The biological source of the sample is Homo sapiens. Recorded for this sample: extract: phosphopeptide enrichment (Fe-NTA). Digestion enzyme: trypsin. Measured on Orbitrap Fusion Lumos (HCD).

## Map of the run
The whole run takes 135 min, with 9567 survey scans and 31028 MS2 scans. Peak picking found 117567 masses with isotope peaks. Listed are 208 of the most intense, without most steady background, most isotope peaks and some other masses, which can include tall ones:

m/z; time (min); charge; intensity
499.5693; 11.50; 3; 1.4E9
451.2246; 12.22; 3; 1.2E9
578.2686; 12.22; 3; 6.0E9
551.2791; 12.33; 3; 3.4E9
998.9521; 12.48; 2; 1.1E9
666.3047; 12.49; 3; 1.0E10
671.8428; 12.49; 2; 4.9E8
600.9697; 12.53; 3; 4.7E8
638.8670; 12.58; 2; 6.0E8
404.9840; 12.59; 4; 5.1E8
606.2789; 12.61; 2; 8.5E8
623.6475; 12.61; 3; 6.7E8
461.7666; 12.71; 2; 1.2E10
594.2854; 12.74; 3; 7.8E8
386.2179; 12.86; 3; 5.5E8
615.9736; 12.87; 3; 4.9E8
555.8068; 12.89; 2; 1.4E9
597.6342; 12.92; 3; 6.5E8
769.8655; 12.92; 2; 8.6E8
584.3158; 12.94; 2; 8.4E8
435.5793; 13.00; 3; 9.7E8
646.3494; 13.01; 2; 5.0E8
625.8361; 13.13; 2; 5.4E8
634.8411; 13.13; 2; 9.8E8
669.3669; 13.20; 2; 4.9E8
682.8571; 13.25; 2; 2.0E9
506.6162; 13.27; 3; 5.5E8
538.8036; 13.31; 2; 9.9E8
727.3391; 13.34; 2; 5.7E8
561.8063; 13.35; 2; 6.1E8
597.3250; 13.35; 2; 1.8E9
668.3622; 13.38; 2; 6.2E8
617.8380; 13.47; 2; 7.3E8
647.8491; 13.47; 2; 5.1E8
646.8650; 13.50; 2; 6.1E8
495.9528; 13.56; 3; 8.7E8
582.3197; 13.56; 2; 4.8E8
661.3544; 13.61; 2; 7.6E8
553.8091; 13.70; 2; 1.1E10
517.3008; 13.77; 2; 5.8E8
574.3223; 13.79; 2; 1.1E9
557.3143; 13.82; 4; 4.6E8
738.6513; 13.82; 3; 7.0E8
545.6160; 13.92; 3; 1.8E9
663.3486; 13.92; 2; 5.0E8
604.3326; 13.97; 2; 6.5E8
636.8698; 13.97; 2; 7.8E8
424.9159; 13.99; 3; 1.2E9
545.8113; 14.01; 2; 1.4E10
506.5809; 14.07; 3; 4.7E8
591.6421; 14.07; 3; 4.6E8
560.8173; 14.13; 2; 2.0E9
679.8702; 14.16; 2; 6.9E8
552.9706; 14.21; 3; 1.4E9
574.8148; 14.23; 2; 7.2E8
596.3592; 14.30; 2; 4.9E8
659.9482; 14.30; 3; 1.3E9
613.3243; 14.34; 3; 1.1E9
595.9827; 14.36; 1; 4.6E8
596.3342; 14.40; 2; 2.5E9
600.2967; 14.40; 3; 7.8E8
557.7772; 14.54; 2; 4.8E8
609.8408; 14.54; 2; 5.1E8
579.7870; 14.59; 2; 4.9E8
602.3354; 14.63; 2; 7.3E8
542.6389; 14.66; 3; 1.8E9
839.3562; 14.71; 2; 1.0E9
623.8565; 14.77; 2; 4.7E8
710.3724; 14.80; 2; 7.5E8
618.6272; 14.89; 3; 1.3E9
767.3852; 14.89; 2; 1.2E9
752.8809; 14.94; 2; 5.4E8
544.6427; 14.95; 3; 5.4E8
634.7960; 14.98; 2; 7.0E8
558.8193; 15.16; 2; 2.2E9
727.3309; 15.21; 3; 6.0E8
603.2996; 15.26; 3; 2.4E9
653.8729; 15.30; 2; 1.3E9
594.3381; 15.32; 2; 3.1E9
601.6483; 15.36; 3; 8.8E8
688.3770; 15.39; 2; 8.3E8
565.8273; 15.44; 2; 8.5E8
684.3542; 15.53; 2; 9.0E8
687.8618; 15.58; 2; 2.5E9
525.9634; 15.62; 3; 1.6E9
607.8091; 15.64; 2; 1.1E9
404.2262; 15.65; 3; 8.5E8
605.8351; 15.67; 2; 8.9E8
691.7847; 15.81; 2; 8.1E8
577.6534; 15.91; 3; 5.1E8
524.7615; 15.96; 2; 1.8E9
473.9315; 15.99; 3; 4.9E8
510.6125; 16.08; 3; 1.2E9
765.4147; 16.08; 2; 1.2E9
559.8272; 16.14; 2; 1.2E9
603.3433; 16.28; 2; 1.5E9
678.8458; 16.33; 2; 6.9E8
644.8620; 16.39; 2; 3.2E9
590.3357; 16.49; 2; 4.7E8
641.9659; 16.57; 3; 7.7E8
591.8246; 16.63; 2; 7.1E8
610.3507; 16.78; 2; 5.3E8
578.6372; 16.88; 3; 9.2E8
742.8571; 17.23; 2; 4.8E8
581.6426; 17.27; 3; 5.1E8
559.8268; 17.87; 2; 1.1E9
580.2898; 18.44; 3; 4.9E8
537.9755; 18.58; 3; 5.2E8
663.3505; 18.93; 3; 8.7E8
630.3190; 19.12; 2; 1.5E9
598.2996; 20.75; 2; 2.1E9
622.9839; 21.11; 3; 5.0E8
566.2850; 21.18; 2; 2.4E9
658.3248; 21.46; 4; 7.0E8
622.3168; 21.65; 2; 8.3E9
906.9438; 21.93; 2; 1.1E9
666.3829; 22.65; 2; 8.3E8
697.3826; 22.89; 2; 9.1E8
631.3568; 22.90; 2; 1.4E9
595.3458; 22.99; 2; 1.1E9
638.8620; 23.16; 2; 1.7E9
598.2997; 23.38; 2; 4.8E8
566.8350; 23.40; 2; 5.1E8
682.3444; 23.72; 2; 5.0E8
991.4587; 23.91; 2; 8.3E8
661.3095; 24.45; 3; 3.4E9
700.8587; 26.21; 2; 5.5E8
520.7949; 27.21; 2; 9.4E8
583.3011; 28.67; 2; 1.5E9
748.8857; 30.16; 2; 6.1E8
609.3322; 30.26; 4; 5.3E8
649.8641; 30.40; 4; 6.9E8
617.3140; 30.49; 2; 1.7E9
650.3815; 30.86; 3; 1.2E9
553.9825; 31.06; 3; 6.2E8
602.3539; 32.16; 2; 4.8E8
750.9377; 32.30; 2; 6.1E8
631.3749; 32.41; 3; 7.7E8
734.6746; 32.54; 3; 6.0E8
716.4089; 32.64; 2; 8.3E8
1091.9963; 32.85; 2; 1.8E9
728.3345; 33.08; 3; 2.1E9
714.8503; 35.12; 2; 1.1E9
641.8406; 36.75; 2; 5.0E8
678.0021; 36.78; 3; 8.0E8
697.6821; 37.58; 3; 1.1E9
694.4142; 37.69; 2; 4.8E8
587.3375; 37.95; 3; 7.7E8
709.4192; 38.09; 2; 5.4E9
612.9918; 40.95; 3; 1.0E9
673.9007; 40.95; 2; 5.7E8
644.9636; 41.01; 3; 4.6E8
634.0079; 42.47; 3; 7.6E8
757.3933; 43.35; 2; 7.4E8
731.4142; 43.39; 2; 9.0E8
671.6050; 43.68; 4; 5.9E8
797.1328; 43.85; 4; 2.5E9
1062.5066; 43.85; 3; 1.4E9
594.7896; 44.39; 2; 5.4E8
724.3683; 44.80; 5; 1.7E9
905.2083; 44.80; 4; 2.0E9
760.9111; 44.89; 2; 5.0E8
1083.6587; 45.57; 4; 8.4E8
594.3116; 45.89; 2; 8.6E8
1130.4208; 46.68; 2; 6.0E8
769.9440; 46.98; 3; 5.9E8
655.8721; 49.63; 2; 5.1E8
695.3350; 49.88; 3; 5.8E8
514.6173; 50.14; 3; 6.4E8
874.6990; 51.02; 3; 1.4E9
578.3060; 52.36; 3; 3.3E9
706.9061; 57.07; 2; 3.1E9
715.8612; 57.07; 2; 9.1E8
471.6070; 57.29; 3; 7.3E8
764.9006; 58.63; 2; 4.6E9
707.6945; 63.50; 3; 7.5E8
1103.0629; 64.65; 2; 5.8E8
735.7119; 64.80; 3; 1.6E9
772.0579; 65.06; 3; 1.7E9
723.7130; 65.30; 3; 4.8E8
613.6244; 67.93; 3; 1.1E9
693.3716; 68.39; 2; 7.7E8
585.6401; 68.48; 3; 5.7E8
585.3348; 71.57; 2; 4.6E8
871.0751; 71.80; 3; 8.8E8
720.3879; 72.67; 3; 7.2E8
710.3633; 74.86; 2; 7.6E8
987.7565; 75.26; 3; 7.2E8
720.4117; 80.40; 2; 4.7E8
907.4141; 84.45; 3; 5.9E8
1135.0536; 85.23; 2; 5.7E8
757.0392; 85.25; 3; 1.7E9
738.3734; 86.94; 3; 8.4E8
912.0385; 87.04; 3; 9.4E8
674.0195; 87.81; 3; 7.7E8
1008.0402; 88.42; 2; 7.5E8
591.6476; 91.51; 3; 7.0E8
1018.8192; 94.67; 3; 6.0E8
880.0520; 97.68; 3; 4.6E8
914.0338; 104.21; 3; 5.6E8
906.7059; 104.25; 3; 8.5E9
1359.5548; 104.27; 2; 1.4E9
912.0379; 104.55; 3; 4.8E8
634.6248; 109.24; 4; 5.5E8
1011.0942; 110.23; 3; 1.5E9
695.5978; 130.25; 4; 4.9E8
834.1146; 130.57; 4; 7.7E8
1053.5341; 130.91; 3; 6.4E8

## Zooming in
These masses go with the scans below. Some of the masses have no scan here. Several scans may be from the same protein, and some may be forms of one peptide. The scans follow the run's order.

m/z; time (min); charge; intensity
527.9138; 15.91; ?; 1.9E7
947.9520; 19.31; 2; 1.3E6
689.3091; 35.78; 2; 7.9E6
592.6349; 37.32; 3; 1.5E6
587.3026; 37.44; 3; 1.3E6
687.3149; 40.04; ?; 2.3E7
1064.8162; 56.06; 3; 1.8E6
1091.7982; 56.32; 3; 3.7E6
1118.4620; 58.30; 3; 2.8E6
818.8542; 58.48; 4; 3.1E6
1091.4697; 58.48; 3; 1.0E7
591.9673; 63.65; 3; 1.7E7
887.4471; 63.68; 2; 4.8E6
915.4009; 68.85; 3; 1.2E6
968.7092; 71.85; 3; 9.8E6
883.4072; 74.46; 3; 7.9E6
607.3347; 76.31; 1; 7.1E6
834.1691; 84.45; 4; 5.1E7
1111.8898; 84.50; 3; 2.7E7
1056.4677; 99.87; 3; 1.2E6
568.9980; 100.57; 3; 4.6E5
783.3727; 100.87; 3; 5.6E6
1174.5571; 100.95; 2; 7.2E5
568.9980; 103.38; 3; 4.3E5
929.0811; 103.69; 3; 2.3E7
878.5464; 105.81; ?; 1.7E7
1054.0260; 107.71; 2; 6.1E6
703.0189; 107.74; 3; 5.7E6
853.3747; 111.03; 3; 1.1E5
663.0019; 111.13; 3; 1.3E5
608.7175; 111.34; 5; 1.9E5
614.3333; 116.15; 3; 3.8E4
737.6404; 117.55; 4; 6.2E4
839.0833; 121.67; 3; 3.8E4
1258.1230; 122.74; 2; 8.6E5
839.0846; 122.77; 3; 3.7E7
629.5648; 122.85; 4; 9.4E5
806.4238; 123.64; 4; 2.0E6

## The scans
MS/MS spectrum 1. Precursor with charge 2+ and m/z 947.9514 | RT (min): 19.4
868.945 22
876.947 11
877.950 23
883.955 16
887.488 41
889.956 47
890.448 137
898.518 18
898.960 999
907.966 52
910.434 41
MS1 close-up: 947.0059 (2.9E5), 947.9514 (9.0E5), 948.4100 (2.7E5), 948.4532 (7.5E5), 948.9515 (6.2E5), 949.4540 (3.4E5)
Likeliest peptide: [TMTpro]-S[Phospho]LREDQQSFTGSR
ID confidence: 60%
Could also be: none
Source protein: Linker for activation of T-cells family member 2 (LAT2, Q9GZY6), if the peptide is right
Peak assignments:
887.488,b5-H3PO4
898.960,prec-H3PO4++
910.434,y8

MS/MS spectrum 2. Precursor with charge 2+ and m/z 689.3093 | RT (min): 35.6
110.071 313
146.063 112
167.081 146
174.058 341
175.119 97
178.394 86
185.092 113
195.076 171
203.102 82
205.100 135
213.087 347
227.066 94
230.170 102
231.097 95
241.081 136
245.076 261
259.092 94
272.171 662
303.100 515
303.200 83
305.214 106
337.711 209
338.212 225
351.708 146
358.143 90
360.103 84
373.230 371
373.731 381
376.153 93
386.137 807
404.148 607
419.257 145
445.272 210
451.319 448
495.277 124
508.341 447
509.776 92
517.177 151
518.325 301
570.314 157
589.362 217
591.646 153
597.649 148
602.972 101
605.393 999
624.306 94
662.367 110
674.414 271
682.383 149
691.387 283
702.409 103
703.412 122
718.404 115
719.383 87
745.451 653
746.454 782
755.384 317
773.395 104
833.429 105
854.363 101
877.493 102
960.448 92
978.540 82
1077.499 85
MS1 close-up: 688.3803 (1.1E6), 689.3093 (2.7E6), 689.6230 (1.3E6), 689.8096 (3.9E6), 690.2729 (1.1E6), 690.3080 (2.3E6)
Likeliest peptide: [Acetyl]-METMAS[Phospho]PGK[TMTpro]
ID confidence: 99%
Could also be: none
Source protein: Importin subunit alpha-7 (KPNA6, O60684)
Peak assignments:
146.063,a1
174.058,b1
203.102,ET-CO internal
213.087,ET-H2O internal
231.097,ET internal
303.100,b2
305.214,tag ion
337.711,y4-H3PO4++
373.230,y5-H3PO4++
376.153,a3
386.137,b3-H2O
404.148,b3
451.319,y1
508.341,y2
517.177,b4-H2O
605.393,y3
674.414,y4-H3PO4
745.451,y5-H3PO4

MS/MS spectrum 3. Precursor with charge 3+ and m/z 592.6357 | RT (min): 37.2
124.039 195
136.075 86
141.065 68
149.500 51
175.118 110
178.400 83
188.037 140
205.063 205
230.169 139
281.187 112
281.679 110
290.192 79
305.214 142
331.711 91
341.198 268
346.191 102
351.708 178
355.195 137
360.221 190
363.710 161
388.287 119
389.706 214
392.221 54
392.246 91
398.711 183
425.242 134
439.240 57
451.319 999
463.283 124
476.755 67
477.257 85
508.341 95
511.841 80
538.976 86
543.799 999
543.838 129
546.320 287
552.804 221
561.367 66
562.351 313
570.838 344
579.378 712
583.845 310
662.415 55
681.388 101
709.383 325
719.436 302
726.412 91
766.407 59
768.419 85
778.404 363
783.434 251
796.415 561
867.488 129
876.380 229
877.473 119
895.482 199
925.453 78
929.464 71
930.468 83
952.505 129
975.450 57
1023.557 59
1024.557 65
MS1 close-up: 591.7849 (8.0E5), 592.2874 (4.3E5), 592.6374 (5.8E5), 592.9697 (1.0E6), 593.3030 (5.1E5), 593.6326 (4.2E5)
Likeliest peptide: [TMTpro]-SAT[Phospho]YSVGM[Oxidation]QK[TMTpro]
ID confidence: 98%
Could also be: none
Source protein: Rhophilin-2 (RHPN2, Q8IUC4) (or a close relative)
Peak assignments:
136.075,immonium Y
205.063,GM[Oxidation] internal
281.679,y2-NH3++
290.192,y2++
305.214,tag ion
331.711,y3-CH4SO++
355.195,y3-NH3++
360.221,y4-CH4SO++
363.710,y3++
392.221,y4++
392.246,b1
451.319,y1
463.283,b2
476.755,y6-NH3++
546.320,b3-H3PO4
561.367,y2-H2O
562.351,y2-NH3
579.378,y2
662.415,y3-CH4SO
709.383,b4-H3PO4
719.436,y4-CH4SO
726.412,y3
766.407,y4-NH3
783.434,y4
796.415,b5-H3PO4
876.380,b5-H2O
895.482,b6-H3PO4
952.505,b7-H3PO4
975.450,b6-H2O

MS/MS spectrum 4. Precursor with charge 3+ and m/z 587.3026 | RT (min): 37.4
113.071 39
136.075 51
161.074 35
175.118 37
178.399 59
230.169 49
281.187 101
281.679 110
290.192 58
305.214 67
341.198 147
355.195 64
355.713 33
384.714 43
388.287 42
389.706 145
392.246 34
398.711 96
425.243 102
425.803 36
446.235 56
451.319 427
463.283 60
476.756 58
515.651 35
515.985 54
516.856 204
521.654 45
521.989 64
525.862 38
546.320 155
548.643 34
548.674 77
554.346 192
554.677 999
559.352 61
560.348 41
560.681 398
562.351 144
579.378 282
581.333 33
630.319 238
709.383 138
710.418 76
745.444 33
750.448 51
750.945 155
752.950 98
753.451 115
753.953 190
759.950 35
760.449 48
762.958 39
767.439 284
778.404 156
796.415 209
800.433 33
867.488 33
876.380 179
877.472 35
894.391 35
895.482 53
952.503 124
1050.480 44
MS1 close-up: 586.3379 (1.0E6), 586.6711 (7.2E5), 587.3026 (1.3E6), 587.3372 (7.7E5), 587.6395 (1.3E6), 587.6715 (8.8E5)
Relative to scan 3, the neutral mass is about 16.00 Da lighter. Shared peaks include that scan's b1, b2, y1, y2 and y2++. Shifted by that mass, divided by the ion's charge: that scan's y3 to 710.418, y3++ to 355.713, y4 to 767.439.
Likeliest peptide: [TMTpro]-SAT[Phospho]YSVGMQK[TMTpro]
ID confidence: 99%
Could also be: none
Source protein: Rhophilin-2 (RHPN2, Q8IUC4) (or a close relative)
Peak assignments:
136.075,immonium Y
281.679,y2-NH3++
290.192,y2++
305.214,tag ion
355.713,y3++
392.246,b1
425.243,y5-NH3++
451.319,y1
463.283,b2
546.320,b3-H3PO4
562.351,y2-NH3
579.378,y2
709.383,b4-H3PO4
710.418,y3
767.439,y4
796.415,b5-H3PO4
876.380,b5-H2O
894.391,b5
895.482,b6-H3PO4
952.503,b7-H3PO4
1050.480,b7

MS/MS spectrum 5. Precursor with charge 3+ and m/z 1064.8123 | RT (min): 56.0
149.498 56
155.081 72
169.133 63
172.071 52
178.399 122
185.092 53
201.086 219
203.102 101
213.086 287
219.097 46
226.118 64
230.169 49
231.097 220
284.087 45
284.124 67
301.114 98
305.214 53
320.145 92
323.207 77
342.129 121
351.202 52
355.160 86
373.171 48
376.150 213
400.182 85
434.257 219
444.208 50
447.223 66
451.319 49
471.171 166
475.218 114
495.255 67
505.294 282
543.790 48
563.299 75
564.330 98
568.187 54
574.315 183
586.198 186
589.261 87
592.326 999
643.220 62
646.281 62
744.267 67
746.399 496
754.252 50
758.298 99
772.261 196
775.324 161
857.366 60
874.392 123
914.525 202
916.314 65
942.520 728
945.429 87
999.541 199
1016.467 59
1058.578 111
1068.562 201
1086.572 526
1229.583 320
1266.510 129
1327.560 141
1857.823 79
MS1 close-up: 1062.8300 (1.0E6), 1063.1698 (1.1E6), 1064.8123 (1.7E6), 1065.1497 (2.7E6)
Likeliest peptide: [TMTpro]-EASPGPVGSPDEEDGEPDYVNGEVAATEA
ID confidence: 90%
Could also be: none
Source protein: Linker for activation of T-cells family member 2 (LAT2, Q9GZY6)
Peak assignments:
155.081,PG internal
172.071,NG internal
185.092,SP internal
201.086,y2-H2O
203.102,TE-CO internal
213.086,PD internal
219.097,y2
231.097,TE internal
284.124,GEP internal
301.114,NGE internal
305.214,tag ion
320.145,y3
342.129,PDE internal
351.202,PGPV internal
373.171,y4-H2O
376.150,PDY internal
400.182,VNGE internal
434.257,b1
444.208,y5-H2O
471.171,PDEE internal
475.218,PDYV internal
495.255,PGPVGS internal
505.294,b2
564.330,a3
574.315,b3-H2O
586.198,PDEED internal
589.261,PDYVN internal
592.326,b3
643.220,PDEEDG internal
646.281,PDYVNG internal
746.399,b5
914.525,a7
942.520,b7
999.541,b8
1058.578,a9
1068.562,b9-H2O
1086.572,b9
1857.823,b16

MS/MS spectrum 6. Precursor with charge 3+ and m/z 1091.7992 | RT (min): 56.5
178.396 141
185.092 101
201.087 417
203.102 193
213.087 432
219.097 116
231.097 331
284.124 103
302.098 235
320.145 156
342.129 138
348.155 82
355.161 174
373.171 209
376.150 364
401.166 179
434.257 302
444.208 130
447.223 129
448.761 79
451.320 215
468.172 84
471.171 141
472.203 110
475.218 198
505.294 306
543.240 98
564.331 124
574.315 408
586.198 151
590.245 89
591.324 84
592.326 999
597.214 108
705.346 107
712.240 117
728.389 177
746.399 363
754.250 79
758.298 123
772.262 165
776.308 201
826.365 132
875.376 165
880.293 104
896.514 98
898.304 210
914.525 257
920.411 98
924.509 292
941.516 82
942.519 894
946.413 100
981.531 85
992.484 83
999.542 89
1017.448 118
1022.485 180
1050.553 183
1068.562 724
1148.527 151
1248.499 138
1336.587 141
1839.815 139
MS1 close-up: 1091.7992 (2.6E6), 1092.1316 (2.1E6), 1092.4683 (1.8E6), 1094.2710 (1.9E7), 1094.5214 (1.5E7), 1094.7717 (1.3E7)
Against scan 5, this peptide measures about 80.96 Da heavier. Recurring here: that scan's b1, b2, b3, b5, b7, b8, y2 and y3.
Likeliest peptide: [TMTpro]-EASPGPVGS[Phospho]PDEEDGEPDYVN[Deamidated]GEVAATEA
ID confidence: 90%
Could also be: none
Source protein: Linker for activation of T-cells family member 2 (LAT2, Q9GZY6)
Peak assignments:
185.092,SP internal
201.087,y2-H2O
203.102,TE-CO internal
213.087,PD internal
219.097,y2
231.097,TE internal
284.124,GEP internal
302.098,EDG internal
320.145,y3
342.129,PDE internal
373.171,y4-H2O
376.150,PDY internal
401.166,VN[Deamidated]GE internal
434.257,b1
444.208,y5-H2O
471.171,PDEE internal
475.218,PDYV internal
505.294,b2
564.331,a3
574.315,b3-H2O
586.198,PDEED internal
590.245,PDYVN[Deamidated] internal
592.326,b3
728.389,b5-H2O
746.399,b5
914.525,a7
924.509,b7-H2O
942.519,b7
981.531,b8-H2O
999.542,b8
1068.562,b9-H3PO4
1148.527,b9-H2O
1336.587,y13
1839.815,b16-H3PO4

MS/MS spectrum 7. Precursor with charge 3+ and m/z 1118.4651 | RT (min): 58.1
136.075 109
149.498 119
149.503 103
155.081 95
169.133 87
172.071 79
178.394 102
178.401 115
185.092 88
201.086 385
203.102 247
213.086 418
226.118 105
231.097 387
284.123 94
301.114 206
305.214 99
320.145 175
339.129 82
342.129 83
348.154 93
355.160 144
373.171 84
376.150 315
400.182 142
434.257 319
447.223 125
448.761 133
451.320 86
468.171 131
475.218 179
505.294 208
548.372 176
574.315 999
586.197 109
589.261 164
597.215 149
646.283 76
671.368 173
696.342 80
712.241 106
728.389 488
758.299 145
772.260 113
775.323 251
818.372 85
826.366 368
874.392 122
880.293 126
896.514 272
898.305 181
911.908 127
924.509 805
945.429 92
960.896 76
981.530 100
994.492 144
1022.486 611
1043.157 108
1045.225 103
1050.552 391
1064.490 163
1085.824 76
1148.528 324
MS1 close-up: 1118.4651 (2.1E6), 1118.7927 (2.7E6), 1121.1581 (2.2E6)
Likeliest peptide: [TMTpro]-EAS[Phospho]PGPVGS[Phospho]PDEEDGEPDYVNGEVAATEA picked at isotope +1
ID confidence: 75%
Could also be: [TMTpro]-EAS[Phospho]PGPVGS[Phospho]PDEEDGEPDYVN[Deamidated]GEVAATEA 15%
The extra dalton could be deamidation or an isotope peak.
Source protein: Linker for activation of T-cells family member 2 (LAT2, Q9GZY6)
Peak assignments for the leading candidate:
136.075,immonium Y
155.081,PG internal
172.071,NG internal
185.092,PD-CO internal
201.086,y2-H2O
203.102,TE-CO internal
213.086,PD internal
231.097,TE internal
284.123,GEP internal
301.114,NGE internal
305.214,tag ion
320.145,y3
342.129,PDE internal
373.171,y4-H2O
376.150,PDY internal
400.182,VNGE internal
434.257,b1
475.218,PDYV internal
505.294,b2
574.315,b3-H3PO4
586.197,PDEED internal
589.261,PDYVN internal
646.283,PDYVNG internal
671.368,b4-H3PO4
728.389,b5-H3PO4
826.366,b5
924.509,b7-H3PO4
981.530,b8-H3PO4
994.492,a7
1022.486,b7
1148.528,b9-H3PO4

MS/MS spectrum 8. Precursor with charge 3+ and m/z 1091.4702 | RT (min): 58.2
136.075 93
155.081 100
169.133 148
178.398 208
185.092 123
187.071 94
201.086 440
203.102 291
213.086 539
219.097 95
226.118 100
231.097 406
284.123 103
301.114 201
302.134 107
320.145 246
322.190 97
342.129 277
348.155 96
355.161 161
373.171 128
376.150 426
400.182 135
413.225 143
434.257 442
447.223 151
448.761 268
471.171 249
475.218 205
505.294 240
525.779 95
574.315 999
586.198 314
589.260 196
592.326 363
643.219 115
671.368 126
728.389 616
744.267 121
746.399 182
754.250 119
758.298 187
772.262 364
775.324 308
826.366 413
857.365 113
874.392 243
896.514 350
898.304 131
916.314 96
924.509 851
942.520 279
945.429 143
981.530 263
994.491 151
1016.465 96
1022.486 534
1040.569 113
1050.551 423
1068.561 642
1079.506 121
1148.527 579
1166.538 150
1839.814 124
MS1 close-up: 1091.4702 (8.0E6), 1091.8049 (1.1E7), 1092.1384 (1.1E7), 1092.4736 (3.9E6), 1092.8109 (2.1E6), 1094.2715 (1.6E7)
Relative to scan 6, the neutral mass is about 0.99 Da lighter. The peaks in common include scan 6's b1, b2, y2 and y3.
Likeliest peptide: [TMTpro]-EAS[Phospho]PGPVGSPDEEDGEPDYVNGEVAATEA
ID confidence: 90%
Could also be: none
Source protein: Linker for activation of T-cells family member 2 (LAT2, Q9GZY6)
Peak assignments:
136.075,immonium Y
155.081,PG internal
185.092,SP internal
187.071,GE internal
201.086,y2-H2O
203.102,TE-CO internal
213.086,PD internal
219.097,y2
231.097,TE internal
284.123,GEP internal
301.114,NGE internal
302.134,y3-H2O
320.145,y3
342.129,PDE internal
373.171,y4-H2O
376.150,PDY internal
400.182,VNGE internal
434.257,b1
471.171,PDEE internal
475.218,PDYV internal
505.294,b2
574.315,b3-H3PO4
586.198,PDEED internal
589.260,PDYVN internal
643.219,PDEEDG internal
671.368,b4-H3PO4
728.389,b5-H3PO4
826.366,b5
924.509,b7-H3PO4
981.530,b8-H3PO4
994.491,a7
1022.486,b7
1068.561,b9-H3PO4
1079.506,b8
1148.527,b9-H2O
1166.538,b9
1839.814,b16-H3PO4

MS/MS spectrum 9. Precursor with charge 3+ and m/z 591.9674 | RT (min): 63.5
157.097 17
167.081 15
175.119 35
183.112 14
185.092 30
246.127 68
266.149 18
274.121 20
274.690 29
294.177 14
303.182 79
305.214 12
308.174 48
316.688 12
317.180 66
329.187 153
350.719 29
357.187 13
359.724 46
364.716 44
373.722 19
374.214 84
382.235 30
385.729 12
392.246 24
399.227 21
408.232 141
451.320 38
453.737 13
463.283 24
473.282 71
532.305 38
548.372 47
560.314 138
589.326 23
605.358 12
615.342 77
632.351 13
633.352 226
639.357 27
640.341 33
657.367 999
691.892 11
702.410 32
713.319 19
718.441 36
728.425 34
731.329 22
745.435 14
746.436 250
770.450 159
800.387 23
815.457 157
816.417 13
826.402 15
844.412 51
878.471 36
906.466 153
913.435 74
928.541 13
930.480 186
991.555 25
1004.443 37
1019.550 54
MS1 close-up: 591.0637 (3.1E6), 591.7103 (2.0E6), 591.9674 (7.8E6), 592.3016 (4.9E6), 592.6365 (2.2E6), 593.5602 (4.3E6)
Likeliest peptide: [TMTpro]-SAS[Phospho]TLC[Carbamidomethyl]LPSVGAAR
ID confidence: 95%
Could also be: none
Source protein: Rhophilin-2 (RHPN2, Q8IUC4) (or a close relative)
Peak assignments:
157.097,VG internal
167.081,PS-H2O internal
175.119,y1
185.092,PS internal
246.127,LC[Carbamidomethyl]-CO internal
274.121,LC[Carbamidomethyl] internal
305.214,tag ion
329.187,y7++
357.187,y4-NH3
374.214,y4
385.729,y8++
392.246,b1
463.283,b2
473.282,y5
532.305,b3-H3PO4
560.314,y6
633.352,b4-H3PO4
639.357,y7-H2O
640.341,y7-NH3
657.367,y7
713.319,b4-H2O
731.329,b4
746.436,b5-H3PO4
770.450,y8
816.417,a5
826.402,b5-H2O
844.412,b5
906.466,b6-H3PO4
930.480,y9
1004.443,b6
1019.550,b7-H3PO4

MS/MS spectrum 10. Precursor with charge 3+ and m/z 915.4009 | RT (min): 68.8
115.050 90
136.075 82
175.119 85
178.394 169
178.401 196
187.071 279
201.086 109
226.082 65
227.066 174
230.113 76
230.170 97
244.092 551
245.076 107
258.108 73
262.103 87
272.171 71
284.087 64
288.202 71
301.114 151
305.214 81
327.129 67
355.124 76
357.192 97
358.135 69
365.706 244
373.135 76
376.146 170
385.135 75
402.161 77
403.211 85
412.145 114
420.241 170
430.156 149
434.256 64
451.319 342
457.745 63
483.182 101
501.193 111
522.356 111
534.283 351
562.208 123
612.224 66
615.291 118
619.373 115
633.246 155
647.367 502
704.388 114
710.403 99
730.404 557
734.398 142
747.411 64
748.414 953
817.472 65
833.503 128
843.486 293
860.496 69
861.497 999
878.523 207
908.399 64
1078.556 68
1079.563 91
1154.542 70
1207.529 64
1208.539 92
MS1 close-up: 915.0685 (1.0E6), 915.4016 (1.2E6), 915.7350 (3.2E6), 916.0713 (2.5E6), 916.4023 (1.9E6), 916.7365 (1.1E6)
Likeliest peptide: [TMTpro]-TAAGEY[Phospho]DSVSESEDEEMLEIR
ID confidence: 45%
Could also be: [TMTpro]-TAAGEYDS[Phospho]VSESEDEEMLEIR 10%
Same sequence; the site is what is uncertain.
Source protein: GTP-binding protein 4 (GTPBP4, Q9BZE4), if the peptide is right
Peak assignments for the leading candidate:
136.075,immonium Y
175.119,y1
288.202,y2
305.214,tag ion
734.398,b5

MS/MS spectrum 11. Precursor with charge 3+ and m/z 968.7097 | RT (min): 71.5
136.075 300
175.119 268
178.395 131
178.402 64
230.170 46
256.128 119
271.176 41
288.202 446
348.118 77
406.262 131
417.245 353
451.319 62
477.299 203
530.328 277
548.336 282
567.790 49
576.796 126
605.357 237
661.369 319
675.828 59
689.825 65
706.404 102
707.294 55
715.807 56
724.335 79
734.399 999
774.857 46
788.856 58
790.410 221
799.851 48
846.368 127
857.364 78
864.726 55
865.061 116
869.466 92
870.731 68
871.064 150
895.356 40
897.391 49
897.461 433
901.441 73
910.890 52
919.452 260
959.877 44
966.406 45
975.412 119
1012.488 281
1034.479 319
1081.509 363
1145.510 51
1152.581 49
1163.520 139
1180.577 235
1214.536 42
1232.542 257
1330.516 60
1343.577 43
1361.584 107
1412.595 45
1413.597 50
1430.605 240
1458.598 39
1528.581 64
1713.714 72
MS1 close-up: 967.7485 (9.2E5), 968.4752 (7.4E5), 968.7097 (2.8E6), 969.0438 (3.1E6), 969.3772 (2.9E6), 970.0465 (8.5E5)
Likeliest peptide: [TMTpro]-TAAGEYDS[Phospho]VS[Phospho]ES[Phospho]EDEEMLEIR
ID confidence: 99%
Could also be: none
Source protein: GTP-binding protein 4 (GTPBP4, Q9BZE4)
Peak assignments:
136.075,immonium Y
175.119,y1
271.176,y2-NH3
288.202,y2
406.262,b1
417.245,y3
477.299,b2
530.328,y4
548.336,b3
605.357,b4
661.369,y5
706.404,a5
734.399,b5
790.410,y6
869.466,a6
897.461,b6
901.441,y7-H2O
919.452,y7
1012.488,b7
1034.479,y8
1081.509,b8-H3PO4
1145.510,y9-H2O
1163.520,y9
1180.577,b9-H3PO4
1232.542,y10-H3PO4
1330.516,y10
1361.584,y11-H3PO4
1528.581,y12-H3PO4

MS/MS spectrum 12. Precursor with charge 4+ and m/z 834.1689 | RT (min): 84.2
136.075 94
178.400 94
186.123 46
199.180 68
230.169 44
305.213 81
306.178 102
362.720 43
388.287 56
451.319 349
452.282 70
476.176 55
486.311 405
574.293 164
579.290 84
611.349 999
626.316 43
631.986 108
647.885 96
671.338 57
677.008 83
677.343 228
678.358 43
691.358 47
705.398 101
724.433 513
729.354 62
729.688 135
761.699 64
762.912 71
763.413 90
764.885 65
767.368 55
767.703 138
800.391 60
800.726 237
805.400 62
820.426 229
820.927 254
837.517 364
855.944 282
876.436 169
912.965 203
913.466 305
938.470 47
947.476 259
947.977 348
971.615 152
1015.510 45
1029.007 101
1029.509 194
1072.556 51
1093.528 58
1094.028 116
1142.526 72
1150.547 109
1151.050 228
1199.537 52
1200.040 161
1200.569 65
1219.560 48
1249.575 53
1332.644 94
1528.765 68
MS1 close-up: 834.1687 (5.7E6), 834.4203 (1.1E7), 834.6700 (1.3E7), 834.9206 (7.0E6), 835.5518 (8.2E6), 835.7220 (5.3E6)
Likeliest peptide: [TMTpro]-FSK[TMTpro]PPEDDDANS[Phospho]YENVLIC[Carbamidomethyl]K[TMTpro]
ID confidence: 99%
Could also be: none
Source protein: Linker for activation of T-cells family member 2 (LAT2, Q9GZY6)
Peak assignments:
136.075,immonium Y
305.213,tag ion
306.178,y2++
362.720,y3++
451.319,y1
452.282,b1
486.311,b3++
611.349,y2
647.885,b6++
705.398,b7++
724.433,y3
762.912,b8++
763.413,b8++ iso1
820.426,b9++
820.927,b9++ iso1
837.517,y4
855.944,b10++
912.965,b11++
913.466,b11++ iso1
947.476,b12-H3PO4++
947.977,b12-H3PO4++ iso1
971.615,b3
1029.007,b13-H3PO4++
1029.509,b13-H3PO4++ iso1
1093.528,b14-H3PO4++
1094.028,b14-H3PO4++ iso1
1142.526,b14++
1150.547,b15-H3PO4++
1151.050,b15-H3PO4++ iso1
1199.537,b15++

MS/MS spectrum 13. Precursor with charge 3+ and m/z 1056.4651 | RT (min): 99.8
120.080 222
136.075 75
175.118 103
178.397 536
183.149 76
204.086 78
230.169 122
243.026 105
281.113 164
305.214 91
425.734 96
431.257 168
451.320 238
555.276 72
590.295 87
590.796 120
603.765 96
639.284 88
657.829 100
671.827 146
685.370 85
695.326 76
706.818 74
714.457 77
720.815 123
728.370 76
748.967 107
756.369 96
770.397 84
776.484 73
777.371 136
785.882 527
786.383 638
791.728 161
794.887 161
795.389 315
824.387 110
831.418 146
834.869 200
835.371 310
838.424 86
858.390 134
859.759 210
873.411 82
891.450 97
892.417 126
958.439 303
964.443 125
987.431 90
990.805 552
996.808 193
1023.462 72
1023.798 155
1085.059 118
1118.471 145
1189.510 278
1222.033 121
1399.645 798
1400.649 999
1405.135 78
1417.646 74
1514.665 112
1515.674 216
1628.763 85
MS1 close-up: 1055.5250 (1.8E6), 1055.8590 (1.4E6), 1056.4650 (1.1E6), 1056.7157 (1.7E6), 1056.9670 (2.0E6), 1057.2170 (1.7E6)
Likeliest peptide: [TMTpro]-GS[Phospho]RHGS[Phospho]EEAYIDPIAMEYYNWGR picked at isotope +2
ID confidence: 90%
Could also be: none
Source protein: Linker for activation of T-cells family member 2 (LAT2, Q9GZY6)
Peak assignments:
136.075,immonium Y
175.118,y1
305.214,tag ion
431.257,b2-H3PO4
603.765,b8-H3PO4++
639.284,b9-H3PO4++
695.326,y5
720.815,b10-H3PO4++
834.869,b12-H3PO4++
835.371,b12-H3PO4++ iso1
858.390,y6
987.431,y7
1118.471,y8
1189.510,y9
1399.645,y11
1400.649,y11 iso1
1514.665,y12
1515.674,y12 iso1

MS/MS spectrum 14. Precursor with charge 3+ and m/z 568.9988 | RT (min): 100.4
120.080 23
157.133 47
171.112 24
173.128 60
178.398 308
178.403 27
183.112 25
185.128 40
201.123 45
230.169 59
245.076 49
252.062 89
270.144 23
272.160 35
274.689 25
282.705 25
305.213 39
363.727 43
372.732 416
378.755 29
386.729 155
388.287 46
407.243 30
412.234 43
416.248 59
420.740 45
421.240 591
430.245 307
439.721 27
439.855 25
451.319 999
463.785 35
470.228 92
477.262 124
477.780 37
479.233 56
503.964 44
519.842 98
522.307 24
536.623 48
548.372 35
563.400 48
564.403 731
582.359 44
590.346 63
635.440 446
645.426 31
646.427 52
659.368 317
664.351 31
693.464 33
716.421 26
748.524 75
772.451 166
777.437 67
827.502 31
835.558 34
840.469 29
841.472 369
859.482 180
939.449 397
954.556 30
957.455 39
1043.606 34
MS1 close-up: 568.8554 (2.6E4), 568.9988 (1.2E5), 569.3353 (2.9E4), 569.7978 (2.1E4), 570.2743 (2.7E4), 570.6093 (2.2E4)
Likeliest peptide: [TMTpro]-GDLS[Phospho]LSLALK[TMTpro]
ID confidence: 99%
Could also be: none
Source protein: Linker for activation of T-cells family member 2 (LAT2, Q9GZY6)
Peak assignments:
157.133,LA-CO internal
173.128,LS-CO internal
183.112,LS-H2O internal
185.128,LA internal
201.123,LS internal
272.160,SLA internal
282.705,y2++
305.213,tag ion
451.319,y1
477.262,b2
564.403,y2
590.346,b3
635.440,y3
659.368,b4-H3PO4
748.524,y4
772.451,b5-H3PO4
835.558,y5
859.482,b6-H3PO4
939.449,b6-H2O
957.455,b6
1043.606,b8-H3PO4

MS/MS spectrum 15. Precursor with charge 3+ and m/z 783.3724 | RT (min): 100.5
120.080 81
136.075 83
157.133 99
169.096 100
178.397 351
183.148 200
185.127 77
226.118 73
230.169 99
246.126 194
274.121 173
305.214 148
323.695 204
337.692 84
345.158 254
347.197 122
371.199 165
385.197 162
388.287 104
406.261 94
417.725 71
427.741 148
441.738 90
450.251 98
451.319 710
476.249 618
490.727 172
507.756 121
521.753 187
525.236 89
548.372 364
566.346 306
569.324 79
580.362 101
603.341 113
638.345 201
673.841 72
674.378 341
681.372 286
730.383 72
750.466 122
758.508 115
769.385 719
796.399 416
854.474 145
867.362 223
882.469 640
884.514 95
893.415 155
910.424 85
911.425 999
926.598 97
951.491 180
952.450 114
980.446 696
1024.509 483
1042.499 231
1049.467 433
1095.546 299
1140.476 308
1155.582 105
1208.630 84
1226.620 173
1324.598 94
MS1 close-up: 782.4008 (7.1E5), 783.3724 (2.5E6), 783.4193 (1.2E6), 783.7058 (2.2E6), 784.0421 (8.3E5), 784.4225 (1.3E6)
Likeliest peptide: [TMTpro]-TYS[Phospho]MIC[Carbamidomethyl]LAIDDDDK[TMTpro]
ID confidence: 99%
Could also be: none
Source protein: Rhophilin-2 (RHPN2, Q8IUC4)
Peak assignments:
136.075,immonium Y
157.133,LA-CO internal
185.127,LA internal
246.126,IC[Carbamidomethyl]-CO internal
274.121,IC[Carbamidomethyl] internal
305.214,tag ion
345.158,C[Carbamidomethyl]LA internal
406.261,b1
451.319,y1
566.346,y2
569.324,b2
638.345,b3-H3PO4
681.372,y3
769.385,b4-H3PO4
796.399,y4
867.362,b4
882.469,b5-H3PO4
893.415,y5-H2O
911.425,y5
952.450,a5
980.446,b5
1024.509,y6
1042.499,b6-H3PO4
1095.546,y7
1140.476,b6
1155.582,b7-H3PO4
1208.630,y8
1226.620,b8-H3PO4
1324.598,b8

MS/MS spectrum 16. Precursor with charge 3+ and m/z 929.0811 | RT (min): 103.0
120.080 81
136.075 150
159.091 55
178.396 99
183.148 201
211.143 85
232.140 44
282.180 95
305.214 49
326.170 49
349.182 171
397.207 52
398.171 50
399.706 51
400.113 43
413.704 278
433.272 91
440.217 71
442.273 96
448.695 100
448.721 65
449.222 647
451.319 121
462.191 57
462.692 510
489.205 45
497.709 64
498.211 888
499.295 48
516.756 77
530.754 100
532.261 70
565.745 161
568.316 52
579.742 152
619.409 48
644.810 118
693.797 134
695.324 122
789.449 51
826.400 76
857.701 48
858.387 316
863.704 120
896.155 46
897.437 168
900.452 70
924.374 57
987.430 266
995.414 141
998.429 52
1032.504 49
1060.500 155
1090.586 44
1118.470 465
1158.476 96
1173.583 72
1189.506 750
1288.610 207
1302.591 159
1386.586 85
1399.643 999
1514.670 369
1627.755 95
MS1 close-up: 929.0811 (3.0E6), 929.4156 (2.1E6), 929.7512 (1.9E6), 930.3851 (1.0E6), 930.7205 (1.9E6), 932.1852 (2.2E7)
Likeliest peptide: [TMTpro]-HGS[Phospho]EEAYIDPIAMEYYNWGR
ID confidence: 99%
Could also be: none
Source protein: Linker for activation of T-cells family member 2 (LAT2, Q9GZY6)
Peak assignments:
136.075,immonium Y
159.091,immonium W
183.148,PI-CO internal
211.143,PI internal
232.140,y2
282.180,PIA internal
305.214,tag ion
326.170,IDP internal
349.182,b4-H3PO4++
397.207,DPIA internal
398.171,b4++
413.704,b5-H3PO4++
442.273,b1
449.222,b6-H3PO4++
462.692,b5++
489.205,b6-H2O++
498.211,b6++
499.295,b2
530.754,b7-H3PO4++
532.261,y4
568.316,b3-H3PO4
579.742,b7++
644.810,b9-H3PO4++
693.797,b9++
695.324,y5
826.400,b5-H3PO4
858.387,y6
897.437,b6-H3PO4
924.374,b5
987.430,y7
995.414,b6
1060.500,b7-H3PO4
1118.470,y8
1158.476,b7
1173.583,b8-H3PO4
1189.506,y9
1288.610,b9-H3PO4
1302.591,y10
1386.586,b9
1399.643,y11
1514.670,y12
1627.755,y13

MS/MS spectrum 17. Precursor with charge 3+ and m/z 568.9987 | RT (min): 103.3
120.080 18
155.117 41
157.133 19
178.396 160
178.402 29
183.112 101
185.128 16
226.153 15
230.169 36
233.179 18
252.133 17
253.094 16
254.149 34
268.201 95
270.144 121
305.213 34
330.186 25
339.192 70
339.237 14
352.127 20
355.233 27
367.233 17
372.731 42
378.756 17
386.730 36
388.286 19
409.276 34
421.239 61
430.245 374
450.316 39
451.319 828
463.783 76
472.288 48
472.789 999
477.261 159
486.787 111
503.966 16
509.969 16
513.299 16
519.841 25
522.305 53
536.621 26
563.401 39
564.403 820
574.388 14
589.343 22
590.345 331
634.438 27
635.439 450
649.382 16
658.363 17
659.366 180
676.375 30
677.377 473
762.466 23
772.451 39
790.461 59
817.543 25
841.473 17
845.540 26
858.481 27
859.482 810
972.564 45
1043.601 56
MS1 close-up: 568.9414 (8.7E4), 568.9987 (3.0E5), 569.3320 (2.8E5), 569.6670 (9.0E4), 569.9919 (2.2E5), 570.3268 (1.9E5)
The same precursor as scan 14, but 3 min later. A modification may sit on another residue here, which would move the fragments between the two sites. Shared peaks include scan 14's b2, b3, y1, y2 and y3.
Likeliest peptide: [TMTpro]-GDLSLS[Phospho]LALK[TMTpro]
ID confidence: 99%
Could also be: none
Source protein: Linker for activation of T-cells family member 2 (LAT2, Q9GZY6)
Peak assignments:
157.133,LA-CO internal
185.128,LA internal
305.213,tag ion
352.127,S[Phospho]LA internal
409.276,y5-H3PO4++
451.319,y1
477.261,b2
564.403,y2
590.345,b3
635.439,y3
649.382,a4
659.366,b4-H2O
677.377,b4
762.466,a5
772.451,b5-H2O
790.461,b5
817.543,y5-H3PO4
859.482,b6-H3PO4
972.564,b7-H3PO4
1043.601,b8-H3PO4

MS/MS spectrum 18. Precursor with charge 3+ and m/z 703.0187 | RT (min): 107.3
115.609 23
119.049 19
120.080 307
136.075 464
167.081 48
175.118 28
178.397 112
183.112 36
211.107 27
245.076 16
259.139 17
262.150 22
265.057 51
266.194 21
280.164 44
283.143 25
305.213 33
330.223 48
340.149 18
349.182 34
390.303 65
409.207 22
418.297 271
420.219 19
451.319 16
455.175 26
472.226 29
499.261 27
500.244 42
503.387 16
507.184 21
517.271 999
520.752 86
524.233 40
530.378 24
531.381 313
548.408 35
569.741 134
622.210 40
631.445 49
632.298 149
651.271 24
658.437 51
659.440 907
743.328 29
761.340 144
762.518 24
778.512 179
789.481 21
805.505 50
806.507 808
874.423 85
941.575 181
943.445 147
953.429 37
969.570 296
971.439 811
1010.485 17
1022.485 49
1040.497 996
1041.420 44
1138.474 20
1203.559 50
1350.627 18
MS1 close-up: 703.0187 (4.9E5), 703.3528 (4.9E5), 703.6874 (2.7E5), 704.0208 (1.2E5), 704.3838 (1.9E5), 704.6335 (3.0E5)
Likeliest peptide: [TMTpro]-LLQFYPS[Phospho]LEDPASSR
ID confidence: 99%
Could also be: none
Source protein: Linker for activation of T-cells family member 2 (LAT2, Q9GZY6)
Peak assignments:
120.080,immonium F
136.075,immonium Y
175.118,y1
245.076,ED internal
259.139,y5++
262.150,y2
265.057,PS[Phospho] internal
305.213,tag ion
349.182,y3
390.303,a1
418.297,b1
420.219,y4
472.226,y9-H3PO4++
499.261,y5-H2O
500.244,y5-NH3
503.387,a2
507.184,PS[Phospho]LE internal
517.271,y5
520.752,y10-H3PO4++
531.381,b2
569.741,y10++
622.210,PS[Phospho]LED internal
631.445,a3
632.298,y6
651.271,y11++
659.440,b3
743.328,y7-H2O
761.340,y7
778.512,a4
789.481,b4-NH3
806.507,b4
874.423,y8
941.575,a5
943.445,y9-H3PO4
969.570,b5
1040.497,y10-H3PO4
1041.420,y9
1138.474,y10
1203.559,y11-H3PO4
1350.627,y12-H3PO4

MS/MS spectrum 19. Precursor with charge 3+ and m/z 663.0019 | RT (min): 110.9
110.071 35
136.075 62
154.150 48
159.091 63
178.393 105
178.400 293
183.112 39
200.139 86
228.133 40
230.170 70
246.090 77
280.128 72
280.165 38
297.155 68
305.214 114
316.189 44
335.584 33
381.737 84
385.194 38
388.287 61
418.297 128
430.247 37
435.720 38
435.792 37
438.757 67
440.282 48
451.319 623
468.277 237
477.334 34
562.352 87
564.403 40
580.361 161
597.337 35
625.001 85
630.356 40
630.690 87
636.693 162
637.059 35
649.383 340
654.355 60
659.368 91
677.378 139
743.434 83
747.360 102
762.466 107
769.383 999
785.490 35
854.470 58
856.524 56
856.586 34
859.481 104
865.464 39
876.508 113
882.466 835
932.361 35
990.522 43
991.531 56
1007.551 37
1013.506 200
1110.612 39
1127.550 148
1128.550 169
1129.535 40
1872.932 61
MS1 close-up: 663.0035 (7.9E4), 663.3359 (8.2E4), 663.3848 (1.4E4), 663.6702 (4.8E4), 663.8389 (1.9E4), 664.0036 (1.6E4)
Likeliest peptide: [TMTpro]-YWDLMNLS[Phospho]EK[TMTpro]
ID confidence: 99%
Could also be: none
Source protein: GTP-binding protein 4 (GTPBP4, Q9BZE4)
Peak assignments:
136.075,immonium Y
159.091,immonium W
200.139,NL-CO internal
228.133,NL internal
246.090,MN internal
305.214,tag ion
381.737,y4-H3PO4++
438.757,y5-H3PO4++
440.282,a1
451.319,y1
468.277,b1
562.352,y2-H2O
580.361,y2
649.383,y3-H3PO4
654.355,b2
747.360,y3
762.466,y4-H3PO4
769.383,b3
854.470,a4
876.508,y5-H3PO4
882.466,b4
1007.551,y6-H3PO4
1013.506,b5
1127.550,b6
1128.550,b6 iso1

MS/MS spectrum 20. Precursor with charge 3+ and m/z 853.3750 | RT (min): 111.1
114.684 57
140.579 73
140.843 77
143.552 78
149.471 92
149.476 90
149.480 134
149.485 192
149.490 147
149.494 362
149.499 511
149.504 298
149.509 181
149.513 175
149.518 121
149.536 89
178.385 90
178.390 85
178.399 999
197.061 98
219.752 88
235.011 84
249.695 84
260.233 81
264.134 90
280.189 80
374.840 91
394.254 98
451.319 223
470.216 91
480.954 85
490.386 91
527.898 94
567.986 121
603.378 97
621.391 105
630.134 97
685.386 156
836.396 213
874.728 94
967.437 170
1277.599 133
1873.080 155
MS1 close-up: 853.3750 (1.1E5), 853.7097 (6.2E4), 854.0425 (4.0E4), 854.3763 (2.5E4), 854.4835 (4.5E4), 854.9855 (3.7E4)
Likeliest peptide: not identified

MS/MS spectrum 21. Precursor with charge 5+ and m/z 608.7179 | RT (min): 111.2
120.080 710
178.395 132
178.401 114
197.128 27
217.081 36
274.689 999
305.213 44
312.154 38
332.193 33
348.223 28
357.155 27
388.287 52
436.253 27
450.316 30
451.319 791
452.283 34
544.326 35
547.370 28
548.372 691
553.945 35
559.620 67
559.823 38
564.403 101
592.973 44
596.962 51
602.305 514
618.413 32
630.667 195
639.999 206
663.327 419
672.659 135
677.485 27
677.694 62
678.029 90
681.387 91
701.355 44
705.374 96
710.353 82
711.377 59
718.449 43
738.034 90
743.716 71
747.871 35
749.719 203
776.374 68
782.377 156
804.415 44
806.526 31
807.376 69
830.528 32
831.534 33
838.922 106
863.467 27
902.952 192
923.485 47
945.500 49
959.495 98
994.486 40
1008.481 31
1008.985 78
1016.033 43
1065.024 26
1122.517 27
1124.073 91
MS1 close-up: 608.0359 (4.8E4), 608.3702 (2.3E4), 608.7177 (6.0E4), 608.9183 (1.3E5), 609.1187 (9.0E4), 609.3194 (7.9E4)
Likeliest peptide: [TMTpro]-FTQQNYHDRLS[Phospho]QILTDFPK[TMTpro]
ID confidence: 99%
Could also be: none
Source protein: GTP-binding protein 4 (GTPBP4, Q9BZE4)
Peak assignments:
120.080,immonium F
217.081,TD internal
274.689,y2++
305.213,tag ion
348.223,y3++
451.319,y1
452.283,b1
548.372,y2
672.659,b13+++
681.387,b3
710.353,b14+++
747.871,b9++
782.377,b16+++
804.415,b10++
838.922,b11-H3PO4++
902.952,b12-H3PO4++
923.485,b5
959.495,b13-H3PO4++
1008.481,b13++
1016.033,b14-H3PO4++
1065.024,b14++
1124.073,b16-H3PO4++

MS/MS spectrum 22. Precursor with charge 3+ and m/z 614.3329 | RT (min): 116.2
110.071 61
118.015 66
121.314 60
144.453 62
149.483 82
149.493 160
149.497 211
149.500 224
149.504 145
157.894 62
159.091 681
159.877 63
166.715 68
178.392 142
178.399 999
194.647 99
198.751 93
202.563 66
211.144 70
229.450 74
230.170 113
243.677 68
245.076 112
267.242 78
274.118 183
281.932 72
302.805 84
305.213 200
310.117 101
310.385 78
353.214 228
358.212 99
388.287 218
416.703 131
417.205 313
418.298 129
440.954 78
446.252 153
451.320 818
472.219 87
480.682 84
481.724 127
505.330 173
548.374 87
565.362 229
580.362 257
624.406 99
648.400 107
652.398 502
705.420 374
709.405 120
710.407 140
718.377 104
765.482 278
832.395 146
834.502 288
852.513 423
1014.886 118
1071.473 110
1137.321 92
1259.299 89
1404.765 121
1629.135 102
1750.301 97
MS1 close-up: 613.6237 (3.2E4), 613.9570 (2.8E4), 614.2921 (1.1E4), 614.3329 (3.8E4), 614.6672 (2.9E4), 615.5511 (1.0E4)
Likeliest peptide: [TMTpro]-LSFLSWGT[Phospho]NK[TMTpro]
ID confidence: 99%
Could also be: none
Source protein: Rhophilin-2 (RHPN2, Q8IUC4) (or a close relative)
Peak assignments:
159.091,immonium W
274.118,SW internal
305.213,tag ion
353.214,y4-H3PO4++
418.298,b1
446.252,y5-H3PO4++
451.320,y1
505.330,b2
565.362,y2
624.406,a3
648.400,y3-H3PO4
652.398,b3
705.420,y4-H3PO4
765.482,b4
834.502,b5-H2O
852.513,b5

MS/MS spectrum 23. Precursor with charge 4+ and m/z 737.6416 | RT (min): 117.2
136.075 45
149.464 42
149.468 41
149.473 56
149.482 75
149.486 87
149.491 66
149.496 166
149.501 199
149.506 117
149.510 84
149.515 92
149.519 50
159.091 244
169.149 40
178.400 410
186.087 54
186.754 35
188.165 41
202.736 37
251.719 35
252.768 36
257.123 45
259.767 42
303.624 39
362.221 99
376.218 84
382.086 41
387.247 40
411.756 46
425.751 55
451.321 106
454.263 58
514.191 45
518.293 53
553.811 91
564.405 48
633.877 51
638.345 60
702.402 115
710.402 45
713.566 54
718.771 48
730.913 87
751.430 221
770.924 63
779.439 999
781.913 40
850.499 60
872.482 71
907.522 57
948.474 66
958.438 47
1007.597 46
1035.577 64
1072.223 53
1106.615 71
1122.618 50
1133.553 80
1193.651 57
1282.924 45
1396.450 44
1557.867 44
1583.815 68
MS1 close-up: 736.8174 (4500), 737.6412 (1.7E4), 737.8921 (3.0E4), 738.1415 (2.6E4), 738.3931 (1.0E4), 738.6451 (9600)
Likeliest peptide: [TMTpro]-TYS[Phospho]LVGQAWPGPLADMAPTRK[TMTpro]
ID confidence: 65%
Could also be: [TMTpro]-T[Phospho]YSLVGQAWPGPLADMAPTRK[TMTpro] 35%
Same sequence; the site is what is uncertain.
Source protein: Linker for activation of T-cells family member 2 (LAT2, Q9GZY6)
Peak assignments for the leading candidate:
136.075,immonium Y
159.091,immonium W
186.087,GQ internal
257.123,GQA internal
451.321,y1
553.811,y18++++
638.345,b3-H3PO4
702.402,y10++
730.913,y11++
751.430,b4-H3PO4
770.924,y12-NH3++
779.439,y12++
850.499,b5-H3PO4
872.482,y13++
907.522,b6-H3PO4
948.474,b5
1007.597,y6
1035.577,b7-H3PO4
1106.615,y18++
1122.618,y7
1133.553,b7
1193.651,y8
1557.867,y12

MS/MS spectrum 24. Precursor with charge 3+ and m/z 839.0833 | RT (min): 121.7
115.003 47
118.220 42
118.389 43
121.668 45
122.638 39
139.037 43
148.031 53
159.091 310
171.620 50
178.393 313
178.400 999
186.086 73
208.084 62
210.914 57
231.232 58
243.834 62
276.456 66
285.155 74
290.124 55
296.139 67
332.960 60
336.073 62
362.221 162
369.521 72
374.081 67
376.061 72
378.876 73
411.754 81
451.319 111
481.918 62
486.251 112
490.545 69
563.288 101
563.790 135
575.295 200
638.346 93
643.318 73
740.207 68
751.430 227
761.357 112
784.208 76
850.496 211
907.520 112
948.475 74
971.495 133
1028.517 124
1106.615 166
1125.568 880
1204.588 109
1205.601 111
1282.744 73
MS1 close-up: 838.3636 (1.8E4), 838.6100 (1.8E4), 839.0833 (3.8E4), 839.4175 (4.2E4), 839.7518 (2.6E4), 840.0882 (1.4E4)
Likeliest peptide: [TMTpro]-TYS[Phospho]LVGQAWPGPLADMAPTR
ID confidence: 80%
Could also be: [TMTpro]-T[Phospho]YSLVGQAWPGPLADMAPTR 20%
Same sequence; the site is what is uncertain.
Source protein: Linker for activation of T-cells family member 2 (LAT2, Q9GZY6)
Peak assignments for the leading candidate:
159.091,immonium W
186.086,GQ internal
285.155,VGQ internal
486.251,y9++
563.288,y11++
563.790,y11++ iso1
575.295,y5
638.346,b3-H3PO4
751.430,b4-H3PO4
761.357,y7
850.496,b5-H3PO4
907.520,b6-H3PO4
948.475,b5
971.495,y9
1028.517,y10
1106.615,b8-H3PO4
1125.568,y11
1204.588,b8
1205.601,b8 iso1

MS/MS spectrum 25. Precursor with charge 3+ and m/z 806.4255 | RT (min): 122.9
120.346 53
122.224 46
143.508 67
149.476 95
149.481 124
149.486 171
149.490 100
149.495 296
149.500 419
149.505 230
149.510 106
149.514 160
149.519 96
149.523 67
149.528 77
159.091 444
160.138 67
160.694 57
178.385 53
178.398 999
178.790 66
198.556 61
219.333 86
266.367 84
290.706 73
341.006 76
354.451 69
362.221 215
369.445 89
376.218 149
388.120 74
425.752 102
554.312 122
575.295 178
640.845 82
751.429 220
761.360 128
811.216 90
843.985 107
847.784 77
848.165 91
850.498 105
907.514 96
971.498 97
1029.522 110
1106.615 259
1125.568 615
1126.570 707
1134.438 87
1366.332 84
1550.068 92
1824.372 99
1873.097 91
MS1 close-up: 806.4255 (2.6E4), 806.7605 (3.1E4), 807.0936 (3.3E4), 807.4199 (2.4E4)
Likeliest peptide: [TMTpro]-TYS[Dehydrated]LVGQAWPGPLADMAPTR
ID confidence: 30%
Could also be: [TMTpro]-T[Dehydrated]YSLVGQAWPGPLADMAPTR 10%
Same sequence; the site is what is uncertain.
Source protein: Linker for activation of T-cells family member 2 (LAT2, Q9GZY6), if the peptide is right
Peak assignments for the leading candidate:
159.091,immonium W
575.295,y5
751.429,b4
761.360,y7
850.498,b5
907.514,b6
971.498,y9
1106.615,b8
1125.568,y11
1126.570,y11 iso1

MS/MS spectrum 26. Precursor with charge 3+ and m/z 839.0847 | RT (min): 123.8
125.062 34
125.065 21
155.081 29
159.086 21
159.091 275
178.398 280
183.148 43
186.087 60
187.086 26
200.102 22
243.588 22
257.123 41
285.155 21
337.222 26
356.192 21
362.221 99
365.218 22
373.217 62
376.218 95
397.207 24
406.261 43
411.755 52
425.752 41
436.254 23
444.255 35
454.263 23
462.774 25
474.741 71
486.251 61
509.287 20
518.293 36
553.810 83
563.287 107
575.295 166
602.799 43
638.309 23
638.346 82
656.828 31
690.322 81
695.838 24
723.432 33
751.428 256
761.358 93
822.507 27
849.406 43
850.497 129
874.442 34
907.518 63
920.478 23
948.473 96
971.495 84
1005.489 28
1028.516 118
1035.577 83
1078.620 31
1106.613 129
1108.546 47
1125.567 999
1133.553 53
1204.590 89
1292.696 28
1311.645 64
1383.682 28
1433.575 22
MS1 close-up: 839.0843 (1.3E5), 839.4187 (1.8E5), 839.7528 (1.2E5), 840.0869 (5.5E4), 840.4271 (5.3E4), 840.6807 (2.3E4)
Likeliest peptide: [TMTpro]-TYS[Phospho]LVGQAWPGPLADMAPTR
ID confidence: 98%
Could also be: none
Source protein: Linker for activation of T-cells family member 2 (LAT2, Q9GZY6)
Peak assignments:
155.081,PG internal
159.091,immonium W
186.087,GQ internal
200.102,QA internal
257.123,GQA internal
285.155,VGQ internal
356.192,y3-NH3
365.218,PGPL internal
373.217,y3
397.207,PLAD internal
406.261,b1
436.254,PGPLA internal
444.255,y4
486.251,y9++
563.287,y11++
575.295,y5
638.346,b3-H3PO4
690.322,y6
751.428,b4-H3PO4
761.358,y7
849.406,b4
850.497,b5-H3PO4
874.442,y8
907.518,b6-H3PO4
920.478,a5
948.473,b5
971.495,y9
1005.489,b6
1028.516,y10
1035.577,b7-H3PO4
1106.613,b8-H3PO4
1108.546,y11-NH3
1125.567,y11
1133.553,b7
1204.590,b8
1292.696,b9-H3PO4
1311.645,y12

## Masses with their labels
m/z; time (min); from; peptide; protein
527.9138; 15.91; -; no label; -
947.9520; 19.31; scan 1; [TMTpro]-S[Phospho]LREDQQSFTGSR (uncertain); LAT2, if the peptide is right
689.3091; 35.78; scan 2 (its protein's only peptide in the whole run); [Acetyl]-METMAS[Phospho]PGK[TMTpro]; KPNA6 (rests on one peptide)
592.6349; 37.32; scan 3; [TMTpro]-SAT[Phospho]YSVGM[Oxidation]QK[TMTpro]; RHPN2 (or a close relative)
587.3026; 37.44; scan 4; [TMTpro]-SAT[Phospho]YSVGMQK[TMTpro]; RHPN2 (or a close relative)
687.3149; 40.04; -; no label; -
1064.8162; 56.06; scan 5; [TMTpro]-EASPGPVGSPDEEDGEPDYVNGEVAATEA; LAT2
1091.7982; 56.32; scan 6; [TMTpro]-EASPGPVGS[Phospho]PDEEDGEPDYVN[Deamidated]GEVAATEA; LAT2
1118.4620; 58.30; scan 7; [TMTpro]-EAS[Phospho]PGPVGS[Phospho]PDEEDGEPDYVNGEVAATEA picked at isotope +1 (uncertain); LAT2
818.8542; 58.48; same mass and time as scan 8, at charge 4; [TMTpro]-EAS[Phospho]PGPVGSPDEEDGEPDYVNGEVAATEA; LAT2
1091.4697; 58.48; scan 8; [TMTpro]-EAS[Phospho]PGPVGSPDEEDGEPDYVNGEVAATEA; LAT2
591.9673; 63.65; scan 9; [TMTpro]-SAS[Phospho]TLC[Carbamidomethyl]LPSVGAAR; RHPN2 (or a close relative)
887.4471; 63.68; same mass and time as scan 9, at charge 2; [TMTpro]-SAS[Phospho]TLC[Carbamidomethyl]LPSVGAAR; RHPN2 (or a close relative)
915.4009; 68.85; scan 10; [TMTpro]-TAAGEY[Phospho]DSVSESEDEEMLEIR (only a guess); GTPBP4, if the peptide is right
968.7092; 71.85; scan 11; [TMTpro]-TAAGEYDS[Phospho]VS[Phospho]ES[Phospho]EDEEMLEIR; GTPBP4
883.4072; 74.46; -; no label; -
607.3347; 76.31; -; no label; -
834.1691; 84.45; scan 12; [TMTpro]-FSK[TMTpro]PPEDDDANS[Phospho]YENVLIC[Carbamidomethyl]K[TMTpro]; LAT2
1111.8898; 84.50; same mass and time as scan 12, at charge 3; [TMTpro]-FSK[TMTpro]PPEDDDANS[Phospho]YENVLIC[Carbamidomethyl]K[TMTpro]; LAT2
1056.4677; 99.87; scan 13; [TMTpro]-GS[Phospho]RHGS[Phospho]EEAYIDPIAMEYYNWGR picked at isotope +2; LAT2
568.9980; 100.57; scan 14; [TMTpro]-GDLS[Phospho]LSLALK[TMTpro]; LAT2
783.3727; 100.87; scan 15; [TMTpro]-TYS[Phospho]MIC[Carbamidomethyl]LAIDDDDK[TMTpro]; RHPN2
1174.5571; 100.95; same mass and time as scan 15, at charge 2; [TMTpro]-TYS[Phospho]MIC[Carbamidomethyl]LAIDDDDK[TMTpro]; RHPN2
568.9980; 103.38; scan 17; [TMTpro]-GDLSLS[Phospho]LALK[TMTpro]; LAT2
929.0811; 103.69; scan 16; [TMTpro]-HGS[Phospho]EEAYIDPIAMEYYNWGR; LAT2
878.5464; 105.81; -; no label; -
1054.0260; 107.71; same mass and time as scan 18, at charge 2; [TMTpro]-LLQFYPS[Phospho]LEDPASSR; LAT2
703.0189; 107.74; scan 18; [TMTpro]-LLQFYPS[Phospho]LEDPASSR; LAT2
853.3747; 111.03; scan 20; no label; -
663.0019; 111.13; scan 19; [TMTpro]-YWDLMNLS[Phospho]EK[TMTpro]; GTPBP4
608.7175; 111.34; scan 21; [TMTpro]-FTQQNYHDRLS[Phospho]QILTDFPK[TMTpro]; GTPBP4
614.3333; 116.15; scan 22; [TMTpro]-LSFLSWGT[Phospho]NK[TMTpro]; RHPN2 (or a close relative)
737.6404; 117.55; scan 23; [TMTpro]-TYS[Phospho]LVGQAWPGPLADMAPTRK[TMTpro] (site uncertain); LAT2
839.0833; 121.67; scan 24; [TMTpro]-TYS[Phospho]LVGQAWPGPLADMAPTR (site uncertain); LAT2
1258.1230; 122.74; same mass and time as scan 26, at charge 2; [TMTpro]-TYS[Phospho]LVGQAWPGPLADMAPTR; LAT2
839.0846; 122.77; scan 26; [TMTpro]-TYS[Phospho]LVGQAWPGPLADMAPTR; LAT2
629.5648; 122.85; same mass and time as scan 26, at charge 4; [TMTpro]-TYS[Phospho]LVGQAWPGPLADMAPTR; LAT2
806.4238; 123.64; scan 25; [TMTpro]-TYS[Dehydrated]LVGQAWPGPLADMAPTR (only a guess); LAT2, if the peptide is right

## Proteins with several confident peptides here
- Scans 3, 4, 9, 15 and 22: 4 peptides of Rhophilin-2 (RHPN2, Q8IUC4). These scans cover residues 604-627, 638-647 and 652-665 of its 686 residues. 3 of the peptides could also come from a close relative.
- Scans 5, 6, 7, 8, 12, 13, 14, 16, 17, 18, 23, 24 and 26: 8 peptides of Linker for activation of T-cells family member 2 (LAT2, Q9GZY6). These scans cover residues 57-77, 80-94, 101-143, 162-171 and 215-243 of its 243 residues. Scans 1 and 25 may belong here too.
- Scans 11, 19 and 21: 3 peptides of GTP-binding protein 4 (GTPBP4, Q9BZE4). These scans cover residues 53-71, 416-425 and 461-481 of its 634 residues. Scan 10 may belong here too.